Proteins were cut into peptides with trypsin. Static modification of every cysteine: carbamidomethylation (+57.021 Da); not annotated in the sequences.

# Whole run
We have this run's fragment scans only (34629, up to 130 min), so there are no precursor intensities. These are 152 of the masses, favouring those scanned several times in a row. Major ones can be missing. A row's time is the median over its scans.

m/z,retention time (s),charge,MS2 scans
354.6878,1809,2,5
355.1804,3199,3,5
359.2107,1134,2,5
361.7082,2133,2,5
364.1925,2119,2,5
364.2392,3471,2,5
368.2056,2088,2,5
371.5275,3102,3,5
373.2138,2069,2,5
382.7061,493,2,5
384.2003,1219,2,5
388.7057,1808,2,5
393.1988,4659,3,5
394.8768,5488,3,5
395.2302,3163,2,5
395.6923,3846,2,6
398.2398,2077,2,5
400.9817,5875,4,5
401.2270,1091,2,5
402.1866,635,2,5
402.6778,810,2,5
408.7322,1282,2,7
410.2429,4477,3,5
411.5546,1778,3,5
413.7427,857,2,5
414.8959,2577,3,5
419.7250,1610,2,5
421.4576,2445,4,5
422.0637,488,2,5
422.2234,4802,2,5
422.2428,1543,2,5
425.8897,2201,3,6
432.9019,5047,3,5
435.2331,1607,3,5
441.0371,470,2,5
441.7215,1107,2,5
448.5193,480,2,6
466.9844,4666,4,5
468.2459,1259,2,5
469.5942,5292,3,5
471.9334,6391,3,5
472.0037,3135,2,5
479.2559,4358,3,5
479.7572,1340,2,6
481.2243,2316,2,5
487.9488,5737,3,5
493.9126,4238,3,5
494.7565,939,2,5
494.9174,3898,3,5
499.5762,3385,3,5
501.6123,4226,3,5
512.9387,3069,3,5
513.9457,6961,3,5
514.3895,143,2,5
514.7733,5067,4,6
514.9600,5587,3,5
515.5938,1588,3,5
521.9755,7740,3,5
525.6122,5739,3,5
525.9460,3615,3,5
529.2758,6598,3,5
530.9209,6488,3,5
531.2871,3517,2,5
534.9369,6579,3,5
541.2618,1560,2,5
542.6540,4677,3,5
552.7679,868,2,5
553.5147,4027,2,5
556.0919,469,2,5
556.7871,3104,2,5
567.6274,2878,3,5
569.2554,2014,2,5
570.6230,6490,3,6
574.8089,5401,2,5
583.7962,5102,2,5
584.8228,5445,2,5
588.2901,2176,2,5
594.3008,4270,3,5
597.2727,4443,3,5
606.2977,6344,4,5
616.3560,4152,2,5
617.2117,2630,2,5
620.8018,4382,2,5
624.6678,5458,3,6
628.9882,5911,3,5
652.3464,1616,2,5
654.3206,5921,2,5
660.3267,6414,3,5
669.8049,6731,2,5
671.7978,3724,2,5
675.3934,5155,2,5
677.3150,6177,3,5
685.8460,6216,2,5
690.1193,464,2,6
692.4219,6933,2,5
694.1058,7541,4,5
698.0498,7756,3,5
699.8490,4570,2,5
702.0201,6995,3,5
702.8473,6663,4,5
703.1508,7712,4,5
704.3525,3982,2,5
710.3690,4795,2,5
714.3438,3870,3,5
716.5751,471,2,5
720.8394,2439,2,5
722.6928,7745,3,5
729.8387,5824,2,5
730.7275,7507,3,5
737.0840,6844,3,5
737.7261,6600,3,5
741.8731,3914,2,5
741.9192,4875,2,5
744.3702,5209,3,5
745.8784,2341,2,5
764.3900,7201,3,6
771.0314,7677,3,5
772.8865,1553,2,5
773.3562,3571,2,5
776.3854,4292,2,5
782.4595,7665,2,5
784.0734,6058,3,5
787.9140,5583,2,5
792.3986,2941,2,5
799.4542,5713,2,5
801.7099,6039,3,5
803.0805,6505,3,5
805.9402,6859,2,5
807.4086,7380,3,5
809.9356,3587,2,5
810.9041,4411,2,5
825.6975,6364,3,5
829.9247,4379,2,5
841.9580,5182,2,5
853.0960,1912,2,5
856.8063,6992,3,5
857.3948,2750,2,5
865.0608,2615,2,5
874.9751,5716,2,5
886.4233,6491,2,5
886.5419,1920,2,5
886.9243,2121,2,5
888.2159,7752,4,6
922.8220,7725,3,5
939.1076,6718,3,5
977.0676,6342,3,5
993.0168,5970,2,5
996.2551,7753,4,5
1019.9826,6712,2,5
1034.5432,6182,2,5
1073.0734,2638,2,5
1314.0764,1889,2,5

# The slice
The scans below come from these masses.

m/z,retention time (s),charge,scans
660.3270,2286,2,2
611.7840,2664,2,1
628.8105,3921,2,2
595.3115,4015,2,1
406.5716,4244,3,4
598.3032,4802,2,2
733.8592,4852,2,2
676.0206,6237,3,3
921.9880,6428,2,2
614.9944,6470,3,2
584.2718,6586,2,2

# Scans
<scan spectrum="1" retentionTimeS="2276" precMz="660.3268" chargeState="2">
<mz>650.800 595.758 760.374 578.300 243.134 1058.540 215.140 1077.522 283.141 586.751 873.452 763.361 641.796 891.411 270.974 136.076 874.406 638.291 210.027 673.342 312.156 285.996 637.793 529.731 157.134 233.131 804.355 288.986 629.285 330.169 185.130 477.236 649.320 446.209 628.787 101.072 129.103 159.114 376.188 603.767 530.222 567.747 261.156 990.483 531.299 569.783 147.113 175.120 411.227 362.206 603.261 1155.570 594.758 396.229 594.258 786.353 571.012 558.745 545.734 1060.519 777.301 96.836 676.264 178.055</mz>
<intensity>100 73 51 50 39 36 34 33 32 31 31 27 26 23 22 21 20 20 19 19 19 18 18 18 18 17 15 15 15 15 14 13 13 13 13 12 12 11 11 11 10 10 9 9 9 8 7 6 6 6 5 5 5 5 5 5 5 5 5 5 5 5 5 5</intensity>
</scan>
Ion assignments: y1 147.113, y3 362.206, y4 477.236, y6 649.320, y7 763.361, y8 891.411, y8^2 446.209, y9 990.483, y10 1077.522, b2 243.134, b3 330.169, y1-H2O 129.103, y8-NH3 874.406, b3-H2O 312.156, b4-H2O 411.227, a2 215.140, Q immonium 101.072
Best candidate: LESVQNATDQSK
How sure: secure, 99%
Alternative assignments: none in contention

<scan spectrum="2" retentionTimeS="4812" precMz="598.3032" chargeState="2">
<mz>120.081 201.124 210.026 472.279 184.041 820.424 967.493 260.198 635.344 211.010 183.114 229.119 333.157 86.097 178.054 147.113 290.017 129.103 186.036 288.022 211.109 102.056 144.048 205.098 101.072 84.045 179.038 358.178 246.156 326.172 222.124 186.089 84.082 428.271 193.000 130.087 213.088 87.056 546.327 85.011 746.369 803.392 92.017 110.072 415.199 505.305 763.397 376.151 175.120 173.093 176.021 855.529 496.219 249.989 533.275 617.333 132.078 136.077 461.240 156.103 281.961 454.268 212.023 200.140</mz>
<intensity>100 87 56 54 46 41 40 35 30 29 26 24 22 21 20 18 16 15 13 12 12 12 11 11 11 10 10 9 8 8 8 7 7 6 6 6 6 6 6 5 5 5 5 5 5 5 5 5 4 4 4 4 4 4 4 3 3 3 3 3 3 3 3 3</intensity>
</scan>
Ion assignments: y1 147.113, y2 260.198, y4 472.279, y5 635.344, y6 763.397, y7 820.424, y8 967.493, b2 229.119, y1-H2O 129.103, y1-NH3 130.087, y4-H2O 454.268, y5-H2O 617.333, y6-NH3 746.369, y7-NH3 803.392, b2-H2O 211.109, b3-H2O 358.178, b4-H2O 415.199, a1 102.056, a2 201.124, int(GQ) 186.089, int(FG) 205.098, int(PD) 213.088, int(PDI) 326.172, int(FGQ) 333.157, int(YPD) 376.151, int(FGQY) 496.219, E-H2O immonium 84.045, K-NH3 immonium 84.082, L/I immonium 86.097, Q immonium 101.072, F immonium 120.081, Y immonium 136.077
Best candidate: EVFGQYPDIK
How sure: secure, 99%
Alternative assignments: none in contention

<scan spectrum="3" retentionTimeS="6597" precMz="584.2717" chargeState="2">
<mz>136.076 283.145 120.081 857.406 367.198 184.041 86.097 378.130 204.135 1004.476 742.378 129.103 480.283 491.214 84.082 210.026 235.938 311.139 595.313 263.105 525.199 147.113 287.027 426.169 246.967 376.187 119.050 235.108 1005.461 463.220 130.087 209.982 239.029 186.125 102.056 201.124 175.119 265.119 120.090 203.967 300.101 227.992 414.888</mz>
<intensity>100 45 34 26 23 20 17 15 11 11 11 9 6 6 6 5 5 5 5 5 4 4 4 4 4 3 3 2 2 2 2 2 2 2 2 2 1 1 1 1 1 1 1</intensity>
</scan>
Ion assignments: y1 147.113, y2 204.135, y3 367.198, y4 480.283, y5 595.313, y6 742.378, y7 857.406, y8 1004.476, b2 311.139, b3 426.169, y1-H2O 129.103, y1-NH3 130.087, y2-H2O 186.125, a2 283.145, int(FD-CO) 235.108, int(FD) 263.105, int(FDI) 376.187, int(DFD) 378.130, int(DFDI) 491.214, int(FDFD) 525.199, K-NH3 immonium 84.082, L/I immonium 86.097, F immonium 120.081, Y immonium 136.076
Best candidate: YFDFDIYGK
How sure: secure, 99%
Alternative assignments: none in contention

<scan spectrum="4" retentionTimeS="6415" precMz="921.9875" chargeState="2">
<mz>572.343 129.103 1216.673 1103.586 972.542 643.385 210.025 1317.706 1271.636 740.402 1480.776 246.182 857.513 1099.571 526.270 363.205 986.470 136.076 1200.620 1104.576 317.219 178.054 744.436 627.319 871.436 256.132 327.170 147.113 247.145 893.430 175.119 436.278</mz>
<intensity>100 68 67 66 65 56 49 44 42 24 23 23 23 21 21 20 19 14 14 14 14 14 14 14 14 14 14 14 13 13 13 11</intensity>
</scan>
Ion assignments: y1 147.113, y2 246.182, y3 317.219, y6 572.343, y7 643.385, y8 744.436, y9 857.513, y10 972.542, y11 1103.586, y12 1216.673, y13 1317.706, y14 1480.776, b3 363.205, b4 526.270, b5 627.319, b6 740.402, b7 871.436, b8 986.470, b9 1099.571, b10 1200.620, b11 1271.636, y1-H2O 129.103, int(APS) 256.132, int(APSA) 327.170, Y immonium 136.076
Best candidate: KAYYTLMDITAPSAAVK
How sure: secure, 99%
Alternative assignments: none in contention

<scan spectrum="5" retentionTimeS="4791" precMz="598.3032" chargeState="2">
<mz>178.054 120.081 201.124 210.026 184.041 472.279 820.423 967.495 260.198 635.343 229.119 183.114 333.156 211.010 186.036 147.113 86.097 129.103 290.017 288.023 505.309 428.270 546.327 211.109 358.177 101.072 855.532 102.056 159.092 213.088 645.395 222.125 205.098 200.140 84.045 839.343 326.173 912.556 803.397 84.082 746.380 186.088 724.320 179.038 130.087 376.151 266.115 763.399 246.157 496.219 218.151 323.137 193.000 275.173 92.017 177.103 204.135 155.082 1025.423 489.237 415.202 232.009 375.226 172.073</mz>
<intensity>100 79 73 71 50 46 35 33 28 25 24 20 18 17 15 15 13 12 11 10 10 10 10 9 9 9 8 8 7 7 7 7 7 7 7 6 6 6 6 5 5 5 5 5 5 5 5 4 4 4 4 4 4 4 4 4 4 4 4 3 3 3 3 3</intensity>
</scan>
The same precursor as scan 2 and at about the same time. The peaks in common include scan 2's b2, y1, y2, y4, y5, y6, y7 and y8.
Ion assignments: y1 147.113, y2 260.198, y3 375.226, y4 472.279, y5 635.343, y6 763.399, y7 820.423, y8 967.495, b2 229.119, y1-H2O 129.103, y1-NH3 130.087, y6-NH3 746.380, y7-NH3 803.397, b2-H2O 211.109, b3-H2O 358.177, b4-H2O 415.202, a1 102.056, a2 201.124, int(FG-CO) 177.103, int(GQ) 186.088, int(FG) 205.098, int(PD) 213.088, int(PDI) 326.173, int(FGQ) 333.156, int(YPD) 376.151, int(YPDI) 489.237, int(FGQY) 496.219, E-H2O immonium 84.045, K-NH3 immonium 84.082, L/I immonium 86.097, Q immonium 101.072, F immonium 120.081
Best candidate: EVFGQYPDIK
How sure: secure, 99%
Alternative assignments: none in contention

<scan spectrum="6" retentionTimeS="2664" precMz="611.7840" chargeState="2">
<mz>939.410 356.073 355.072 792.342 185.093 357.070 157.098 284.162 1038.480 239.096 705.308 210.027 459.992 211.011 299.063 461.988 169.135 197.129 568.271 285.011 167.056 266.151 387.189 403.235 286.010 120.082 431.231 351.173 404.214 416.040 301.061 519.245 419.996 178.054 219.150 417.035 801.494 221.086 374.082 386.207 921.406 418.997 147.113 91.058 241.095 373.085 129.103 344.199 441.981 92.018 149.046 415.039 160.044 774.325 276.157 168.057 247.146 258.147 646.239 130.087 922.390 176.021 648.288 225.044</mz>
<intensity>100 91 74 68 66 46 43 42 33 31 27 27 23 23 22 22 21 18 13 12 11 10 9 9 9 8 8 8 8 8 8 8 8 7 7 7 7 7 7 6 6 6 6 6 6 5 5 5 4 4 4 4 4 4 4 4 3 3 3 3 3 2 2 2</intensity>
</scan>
Ion assignments: y1 147.113, y2 276.157, y3 404.214, y4 519.245, y5 648.288, y6 705.308, y7 792.342, y8 939.410, y9 1038.480, y10^2 568.271, b2 185.093, b3 284.162, b4 431.231, y1-H2O 129.103, y1-NH3 130.087, y2-H2O 258.147, y3-H2O 386.207, y3-NH3 387.189, y7-H2O 774.325, y8-H2O 921.406, y8-NH3 922.390, b3-H2O 266.151, a2 157.098, a4 403.235, int(PV-CO) 169.135, int(PV) 197.129, int(VF-CO) 219.150, int(VF) 247.146, int(PVF) 344.199, F immonium 120.082
Best candidate: SPVFSGEDQEK
How sure: secure, 99%
Alternative assignments: none in contention

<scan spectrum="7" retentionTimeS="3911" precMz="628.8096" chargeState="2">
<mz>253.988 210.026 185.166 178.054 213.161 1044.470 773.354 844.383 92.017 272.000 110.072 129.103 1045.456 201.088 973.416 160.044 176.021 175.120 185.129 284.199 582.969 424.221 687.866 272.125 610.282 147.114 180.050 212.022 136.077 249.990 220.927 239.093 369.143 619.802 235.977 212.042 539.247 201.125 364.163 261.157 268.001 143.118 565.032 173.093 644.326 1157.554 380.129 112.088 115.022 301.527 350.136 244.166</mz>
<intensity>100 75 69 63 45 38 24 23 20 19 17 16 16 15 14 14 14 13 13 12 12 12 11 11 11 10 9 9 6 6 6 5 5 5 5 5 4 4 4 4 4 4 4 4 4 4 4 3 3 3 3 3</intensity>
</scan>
Ion assignments: y1 147.114, y2 261.157, y3 424.221, y4 539.247, y5 610.282, y6 773.354, y7 844.383, y9 1044.470, y10 1157.554, b2 213.161, b3 284.199, y1-H2O 129.103, a2 185.166, int(AEA) 272.125, int(YAD) 350.136, Y immonium 136.077
Best candidate: VLAEAYADYNK
How sure: secure, 99%
Alternative assignments: none in contention

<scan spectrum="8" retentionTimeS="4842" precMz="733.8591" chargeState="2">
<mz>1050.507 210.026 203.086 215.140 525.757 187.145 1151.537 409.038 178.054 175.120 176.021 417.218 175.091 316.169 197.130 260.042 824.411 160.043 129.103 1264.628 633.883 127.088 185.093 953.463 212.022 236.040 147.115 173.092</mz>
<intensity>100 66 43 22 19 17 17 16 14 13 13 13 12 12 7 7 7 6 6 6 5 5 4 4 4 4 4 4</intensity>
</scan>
Ion assignments: y1 175.120, y6 824.411, y7 953.463, y8 1050.507, y8^2 525.757, y10 1264.628, b2 203.086, b3 316.169, b4 417.218, a2 175.091, int(LT-CO) 187.145, int(LT-H2O) 197.130, int(LT) 215.140
Best candidate: AMLTPEQYQVMR
How sure: secure, 99%
Alternative assignments: none in contention

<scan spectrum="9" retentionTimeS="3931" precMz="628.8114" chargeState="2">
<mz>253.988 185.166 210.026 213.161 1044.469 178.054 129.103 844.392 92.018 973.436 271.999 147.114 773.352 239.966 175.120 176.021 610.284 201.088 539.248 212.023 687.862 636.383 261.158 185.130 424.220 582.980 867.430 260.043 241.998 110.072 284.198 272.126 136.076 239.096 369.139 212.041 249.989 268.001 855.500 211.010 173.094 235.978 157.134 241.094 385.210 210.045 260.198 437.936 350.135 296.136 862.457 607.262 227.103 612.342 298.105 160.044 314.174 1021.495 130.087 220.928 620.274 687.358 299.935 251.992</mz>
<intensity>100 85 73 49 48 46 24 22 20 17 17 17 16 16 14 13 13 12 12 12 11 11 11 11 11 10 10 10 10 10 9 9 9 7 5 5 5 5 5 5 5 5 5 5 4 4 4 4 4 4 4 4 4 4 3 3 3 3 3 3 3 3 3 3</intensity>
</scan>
The same precursor as scan 7 and at about the same time. The peaks in common include that scan's y1, y2, y3, y4, y5, y6, y7 and y9.
Ion assignments: y1 147.114, y2 261.158, y3 424.220, y4 539.248, y5 610.284, y6 773.352, y7 844.392, y8 973.436, y9 1044.469, b2 213.161, b3 284.198, y1-H2O 129.103, y1-NH3 130.087, a2 185.166, int(AEA) 272.126, int(LAE) 314.174, int(YAD) 350.135, int(LAEA) 385.210, Y immonium 136.076
Best candidate: VLAEAYADYNK
How sure: secure, 99%
Alternative assignments: none in contention

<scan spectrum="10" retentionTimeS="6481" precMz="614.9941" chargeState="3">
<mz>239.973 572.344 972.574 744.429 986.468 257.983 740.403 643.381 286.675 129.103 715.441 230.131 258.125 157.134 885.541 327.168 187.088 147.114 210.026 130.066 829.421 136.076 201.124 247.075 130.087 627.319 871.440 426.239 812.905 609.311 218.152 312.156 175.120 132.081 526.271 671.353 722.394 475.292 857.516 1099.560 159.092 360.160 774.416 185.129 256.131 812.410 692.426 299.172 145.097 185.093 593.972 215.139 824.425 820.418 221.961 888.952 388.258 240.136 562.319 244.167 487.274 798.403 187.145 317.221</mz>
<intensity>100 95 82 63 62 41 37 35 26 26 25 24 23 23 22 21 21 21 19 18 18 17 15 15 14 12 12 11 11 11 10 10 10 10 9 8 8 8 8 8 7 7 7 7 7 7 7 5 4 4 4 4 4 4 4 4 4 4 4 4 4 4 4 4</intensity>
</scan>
Same neutral mass as scan 4, in a different charge state. Recurring here: that scan's b8, b9, y1, y3, y6, y7, y8 and y9.
Ion assignments: y1 147.114, y3 317.221, y4 388.258, y5 475.292, y6 572.344, y6^2 286.675, y7 643.381, y8 744.429, y9 857.516, b4 526.271, b5 627.319, b6 740.403, b7 871.440, b8 986.468, b9 1099.560, y1-H2O 129.103, y1-NH3 130.087, b6-H2O 722.394, int(PS) 185.093, int(TL-CO) 187.145, int(TL) 215.139, int(MD) 247.075, int(APS) 256.131, int(APSA) 327.168, int(LMD) 360.160, int(PSAAV) 426.239, Y immonium 136.076
Best candidate: KAYYTLMDITAPSAAVK
How sure: secure, 98%
Alternative assignments: none in contention

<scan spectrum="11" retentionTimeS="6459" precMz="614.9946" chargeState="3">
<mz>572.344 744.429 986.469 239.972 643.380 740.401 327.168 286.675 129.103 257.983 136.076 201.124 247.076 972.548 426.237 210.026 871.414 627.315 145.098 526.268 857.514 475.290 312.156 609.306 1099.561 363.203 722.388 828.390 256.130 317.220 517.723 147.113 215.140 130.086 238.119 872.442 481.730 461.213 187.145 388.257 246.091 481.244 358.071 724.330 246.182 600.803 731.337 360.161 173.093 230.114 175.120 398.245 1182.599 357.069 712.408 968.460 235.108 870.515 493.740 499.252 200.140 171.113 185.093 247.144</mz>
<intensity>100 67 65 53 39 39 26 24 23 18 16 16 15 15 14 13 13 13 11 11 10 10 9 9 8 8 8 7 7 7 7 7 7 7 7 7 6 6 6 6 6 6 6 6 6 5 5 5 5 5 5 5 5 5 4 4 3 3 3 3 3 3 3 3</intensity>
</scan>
The same precursor as scan 10 and at about the same time. The peaks in common include scan 10's y3, y4, y5, y6, y6^2, y7, y8 and y9.
Ion assignments: y1 147.113, y2 246.182, y3 317.220, y4 388.257, y5 475.290, y6 572.344, y6^2 286.675, y7 643.380, y8 744.429, y9 857.514, y10 972.548, b2 200.140, b3 363.203, b4 526.268, b5 627.315, b6 740.401, b8 986.469, b8^2 493.740, b9 1099.561, b10^2 600.803, y1-H2O 129.103, y1-NH3 130.086, b5-H2O 609.306, b6-H2O 722.388, b8-H2O 968.460, b10-H2O 1182.599, a6 712.408, int(TA-CO) 145.098, int(AV) 171.113, int(TA) 173.093, int(PS) 185.093, int(TL-CO) 187.145, int(TL) 215.140, int(SAA) 230.114, int(AY) 235.108, int(APS-H2O) 238.119, int(MD) 247.076, int(APS) 256.130, int(APSA) 327.168, int(LMD) 360.161, int(PSAAV) 426.237, Y immonium 136.076
Best candidate: KAYYTLMDITAPSAAVK
How sure: secure, 99%
Alternative assignments: none in contention

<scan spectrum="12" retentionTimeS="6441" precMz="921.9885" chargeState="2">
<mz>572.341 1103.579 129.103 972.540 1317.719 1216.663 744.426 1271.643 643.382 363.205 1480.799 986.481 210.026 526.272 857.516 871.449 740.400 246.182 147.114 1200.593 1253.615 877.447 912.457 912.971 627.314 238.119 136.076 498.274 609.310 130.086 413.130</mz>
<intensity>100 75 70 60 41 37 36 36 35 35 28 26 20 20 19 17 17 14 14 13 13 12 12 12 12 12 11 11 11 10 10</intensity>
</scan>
Same neutral mass as scan 11, in a different charge state and at about the same time. Recurring here: scan 11's b8, y1, y2, y6, y7, y8, y9 and y10.
Ion assignments: y1 147.114, y2 246.182, y6 572.341, y7 643.382, y8 744.426, y9 857.516, y10 972.540, y11 1103.579, y12 1216.663, y13 1317.719, y14 1480.799, b3 363.205, b4 526.272, b5 627.314, b6 740.400, b7 871.449, b8 986.481, b10 1200.593, b11 1271.643, y1-H2O 129.103, y1-NH3 130.086, b5-H2O 609.310, b11-H2O 1253.615, a4 498.274, prec-H2O^2 912.971, Y immonium 136.076
Best candidate: KAYYTLMDITAPSAAVK
How sure: secure, 99%
Alternative assignments: none in contention

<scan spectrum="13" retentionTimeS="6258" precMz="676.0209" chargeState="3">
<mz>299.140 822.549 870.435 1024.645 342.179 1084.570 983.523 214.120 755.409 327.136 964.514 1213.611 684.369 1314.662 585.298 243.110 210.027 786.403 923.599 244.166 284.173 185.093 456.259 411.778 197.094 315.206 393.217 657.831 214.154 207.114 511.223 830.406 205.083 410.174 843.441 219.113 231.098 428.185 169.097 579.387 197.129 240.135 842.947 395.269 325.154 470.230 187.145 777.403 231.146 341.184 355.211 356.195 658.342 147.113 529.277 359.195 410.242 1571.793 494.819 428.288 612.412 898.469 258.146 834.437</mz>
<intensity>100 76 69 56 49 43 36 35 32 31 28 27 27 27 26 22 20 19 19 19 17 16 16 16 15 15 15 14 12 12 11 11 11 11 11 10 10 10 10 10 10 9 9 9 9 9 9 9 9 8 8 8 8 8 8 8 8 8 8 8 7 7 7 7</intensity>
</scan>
Ion assignments: y1 147.113, y2 284.173, y3 355.211, y4 456.259, y5 585.298, y6 684.369, y7 755.409, y8 870.435, y9 983.523, y10 1084.570, y11 1213.611, y12 1314.662, y12^2 657.831, y15 1571.793, y15^2 786.403, y16^2 842.947, b2 214.120, b3 342.179, y15-H2O^2 777.403, y16-NH3^2 834.437, y17-NH3^2 898.469, b2-NH3 197.094, b3-NH3 325.154, int(TE) 231.098, int(IGS-H2O) 240.135, int(NQ) 243.110, int(IGS) 258.146, int(NQI) 356.195, int(GSLT) 359.195, y16^2 isotope 843.441
Best candidate: VNQIGSLTETLDAVETAHK
How sure: secure, 99%
Alternative assignments: none in contention
Likely also present: YYTTPLALIAPK [z=2] - y2 244.166, y3 315.206, b2 327.136, b3 428.185, y4 428.288, y6 612.412, y8 822.549, y9 923.599, y10 1024.645

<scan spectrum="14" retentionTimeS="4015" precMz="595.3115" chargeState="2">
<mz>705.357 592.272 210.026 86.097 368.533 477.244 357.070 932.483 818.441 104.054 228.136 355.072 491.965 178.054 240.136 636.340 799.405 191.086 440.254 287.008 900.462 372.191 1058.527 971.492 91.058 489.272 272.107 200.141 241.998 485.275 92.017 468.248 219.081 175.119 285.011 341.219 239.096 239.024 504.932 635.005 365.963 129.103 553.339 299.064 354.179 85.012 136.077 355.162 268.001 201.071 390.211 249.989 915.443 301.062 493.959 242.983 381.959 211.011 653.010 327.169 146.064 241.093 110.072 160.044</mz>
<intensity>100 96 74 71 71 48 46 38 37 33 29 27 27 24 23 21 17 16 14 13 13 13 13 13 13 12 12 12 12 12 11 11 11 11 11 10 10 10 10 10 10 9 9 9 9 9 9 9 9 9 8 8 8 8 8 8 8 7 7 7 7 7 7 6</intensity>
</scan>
Ion assignments: y1 175.119, y4 390.211, y5 477.244, y6 592.272, y7 705.357, y8 818.441, y9 932.483, b4 372.191, b5 485.275, b3-H2O 240.136, b4-H2O 354.179, b4-NH3 355.162, b5-NH3 468.248, int(LNL) 341.219, L/I immonium 86.097
Best candidate: GSLNLIDSGASR
How sure: secure, 99%
Alternative assignments: none in contention

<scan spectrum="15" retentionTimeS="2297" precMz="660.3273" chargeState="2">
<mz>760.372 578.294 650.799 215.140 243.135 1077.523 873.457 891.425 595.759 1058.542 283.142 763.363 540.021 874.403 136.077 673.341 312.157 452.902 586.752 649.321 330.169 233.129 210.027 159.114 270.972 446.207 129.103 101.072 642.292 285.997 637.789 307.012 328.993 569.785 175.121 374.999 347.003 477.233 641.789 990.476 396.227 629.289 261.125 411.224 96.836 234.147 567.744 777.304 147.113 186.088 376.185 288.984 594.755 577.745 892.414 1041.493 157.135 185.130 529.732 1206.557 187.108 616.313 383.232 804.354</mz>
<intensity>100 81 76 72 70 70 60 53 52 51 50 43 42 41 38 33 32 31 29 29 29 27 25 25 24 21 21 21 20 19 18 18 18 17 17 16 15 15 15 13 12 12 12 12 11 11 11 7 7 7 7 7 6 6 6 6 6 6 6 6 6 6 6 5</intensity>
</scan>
The same precursor as scan 1 and at about the same time. Shared peaks include that scan's y1, y4, y6, y7, y8, y8^2, y9 and y10.
Ion assignments: y1 147.113, y2 234.147, y4 477.233, y6 649.321, y7 763.363, y8 891.425, y8^2 446.207, y9 990.476, y10 1077.523, y11 1206.557, b2 243.135, b3 330.169, y1-H2O 129.103, y8-NH3 874.403, b3-H2O 312.157, b4-H2O 411.224, a2 215.140, Q immonium 101.072
Best candidate: LESVQNATDQSK
How sure: secure, 99%
Alternative assignments: none in contention

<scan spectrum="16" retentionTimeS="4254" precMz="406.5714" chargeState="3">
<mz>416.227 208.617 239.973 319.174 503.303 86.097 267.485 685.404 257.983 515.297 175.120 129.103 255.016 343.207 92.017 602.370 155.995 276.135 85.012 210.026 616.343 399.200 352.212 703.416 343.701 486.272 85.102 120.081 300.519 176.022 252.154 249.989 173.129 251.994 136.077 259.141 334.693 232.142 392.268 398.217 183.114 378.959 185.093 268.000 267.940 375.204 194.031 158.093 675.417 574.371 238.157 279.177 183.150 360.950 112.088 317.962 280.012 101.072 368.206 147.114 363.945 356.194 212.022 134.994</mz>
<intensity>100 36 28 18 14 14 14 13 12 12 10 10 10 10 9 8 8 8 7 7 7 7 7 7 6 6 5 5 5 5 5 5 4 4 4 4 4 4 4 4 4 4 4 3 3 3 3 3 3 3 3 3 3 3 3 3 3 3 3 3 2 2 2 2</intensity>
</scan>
Ion assignments: y1 175.120, y2 232.142, y3 319.174, y4 416.227, y4^2 208.617, y5 515.297, y6 616.343, b4 503.303, b4^2 252.154, b5 602.370, b6 703.416, b6^2 352.212, y1-NH3 158.093, y4-H2O 398.217, y4-NH3 399.200, b4-NH3 486.272, b6-H2O 685.404, b6-H2O^2 343.207, b6-NH3^2 343.701, a5 574.371, a6 675.417, int(PS) 185.093, int(FQ) 276.135, int(VFQ) 375.204, Q immonium 101.072, R-NH3 immonium 112.088, F immonium 120.081
Best candidate: KVFQVTVPSGR
How sure: secure, 99%
Alternative assignments: none in contention

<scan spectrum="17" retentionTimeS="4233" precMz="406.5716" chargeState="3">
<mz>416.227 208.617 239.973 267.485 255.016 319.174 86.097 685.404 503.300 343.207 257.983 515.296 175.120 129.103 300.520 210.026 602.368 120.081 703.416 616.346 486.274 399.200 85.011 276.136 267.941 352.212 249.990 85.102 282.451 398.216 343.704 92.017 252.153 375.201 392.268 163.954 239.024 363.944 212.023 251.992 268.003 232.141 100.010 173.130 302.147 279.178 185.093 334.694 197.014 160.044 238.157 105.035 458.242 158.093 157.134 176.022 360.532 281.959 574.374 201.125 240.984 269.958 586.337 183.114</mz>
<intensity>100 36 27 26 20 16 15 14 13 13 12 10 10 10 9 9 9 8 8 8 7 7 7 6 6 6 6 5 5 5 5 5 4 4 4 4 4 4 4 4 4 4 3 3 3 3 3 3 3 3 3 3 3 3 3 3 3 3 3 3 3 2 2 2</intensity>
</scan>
The same precursor as scan 16 and at about the same time. Shared peaks include that scan's b6^2, y1, y2, y3, y4, y4^2, y5 and y6.
Ion assignments: y1 175.120, y2 232.141, y3 319.174, y4 416.227, y4^2 208.617, y5 515.296, y6 616.346, b4 503.300, b4^2 252.153, b5 602.368, b6 703.416, b6^2 352.212, y1-NH3 158.093, y3-NH3 302.147, y4-H2O 398.216, y4-NH3 399.200, b4-NH3 486.274, b6-H2O 685.404, b6-H2O^2 343.207, a5 574.374, int(VT-CO) 173.130, int(VT-H2O) 183.114, int(PS) 185.093, int(VT) 201.125, int(FQ) 276.136, F immonium 120.081
Best candidate: KVFQVTVPSGR
How sure: secure, 99%
Alternative assignments: none in contention

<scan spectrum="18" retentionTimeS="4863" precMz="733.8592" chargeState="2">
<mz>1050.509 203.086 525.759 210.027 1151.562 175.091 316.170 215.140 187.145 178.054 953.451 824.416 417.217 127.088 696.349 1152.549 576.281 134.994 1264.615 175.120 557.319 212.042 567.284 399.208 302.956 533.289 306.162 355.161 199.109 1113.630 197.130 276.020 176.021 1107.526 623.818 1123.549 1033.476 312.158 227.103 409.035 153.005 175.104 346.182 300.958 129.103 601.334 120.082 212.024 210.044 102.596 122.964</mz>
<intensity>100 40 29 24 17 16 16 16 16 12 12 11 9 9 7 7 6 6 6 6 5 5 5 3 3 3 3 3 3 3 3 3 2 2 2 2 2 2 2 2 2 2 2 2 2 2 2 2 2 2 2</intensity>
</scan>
Same precursor as scan 8 and at about the same time. Recurring here: that scan's b2, b3, b4, y1, y6, y7, y8 and y8^2.
Ion assignments: y1 175.120, y2 306.162, y4 533.289, y5 696.349, y6 824.416, y7 953.451, y8 1050.509, y8^2 525.759, y9 1151.562, y9^2 576.281, b2 203.086, b3 316.170, b4 417.217, y8-NH3 1033.476, y9-H2O^2 567.284, y10-H2O^2 623.818, b4-H2O 399.208, a2 175.091, int(LT-CO) 187.145, int(LT-H2O) 197.130, int(TP) 199.109, int(LT) 215.140, int(PE) 227.103, int(MLT) 346.182, int(PEQ) 355.161
Best candidate: AMLTPEQYQVMR
How sure: secure, 99%
Alternative assignments: none in contention

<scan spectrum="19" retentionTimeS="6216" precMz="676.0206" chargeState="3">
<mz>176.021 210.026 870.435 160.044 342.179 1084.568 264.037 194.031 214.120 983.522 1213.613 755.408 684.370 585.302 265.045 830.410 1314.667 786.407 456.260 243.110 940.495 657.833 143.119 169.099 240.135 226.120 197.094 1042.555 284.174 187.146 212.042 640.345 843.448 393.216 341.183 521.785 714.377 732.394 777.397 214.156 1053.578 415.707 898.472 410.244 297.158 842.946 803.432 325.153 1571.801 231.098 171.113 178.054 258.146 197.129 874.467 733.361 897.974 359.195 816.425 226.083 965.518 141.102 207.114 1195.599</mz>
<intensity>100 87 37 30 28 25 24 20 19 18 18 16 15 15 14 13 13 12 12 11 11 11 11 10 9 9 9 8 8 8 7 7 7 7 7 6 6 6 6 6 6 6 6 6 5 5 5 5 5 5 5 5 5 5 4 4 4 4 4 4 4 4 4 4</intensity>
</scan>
The same precursor as scan 13. The peaks in common include that scan's y9, y10, y11, y12, y12^2, y15, y15^2 and y16^2.
Ion assignments: y2 284.174, y4 456.260, y5 585.302, y6 684.370, y7 755.408, y8 870.435, y9 983.522, y10 1084.568, y11 1213.613, y12 1314.667, y12^2 657.833, y13^2 714.377, y15 1571.801, y15^2 786.407, y16^2 842.946, b2 214.120, b3 342.179, y9-H2O 965.518, y11-H2O 1195.599, y15-H2O^2 777.397, y17-H2O^2 897.974, b2-NH3 197.094, b3-NH3 325.153, int(IGS-H2O) 240.135, int(IGS) 258.146, int(GSLT) 359.195, y16^2 isotope 843.448, y17-H2O^2 isotope 898.472
Best candidate: VNQIGSLTETLDAVETAHK
How sure: secure, 99%
Alternative assignments: none in contention

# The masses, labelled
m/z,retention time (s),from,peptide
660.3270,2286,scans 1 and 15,LESVQNATDQSK
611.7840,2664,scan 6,SPVFSGEDQEK
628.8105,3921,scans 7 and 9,VLAEAYADYNK
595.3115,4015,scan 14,GSLNLIDSGASR
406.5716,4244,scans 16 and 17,KVFQVTVPSGR
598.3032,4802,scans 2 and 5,EVFGQYPDIK
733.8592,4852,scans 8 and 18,AMLTPEQYQVMR
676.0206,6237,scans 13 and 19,VNQIGSLTETLDAVETAHK
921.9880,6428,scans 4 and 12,KAYYTLMDITAPSAAVK
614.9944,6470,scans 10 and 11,KAYYTLMDITAPSAAVK
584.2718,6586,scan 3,YFDFDIYGK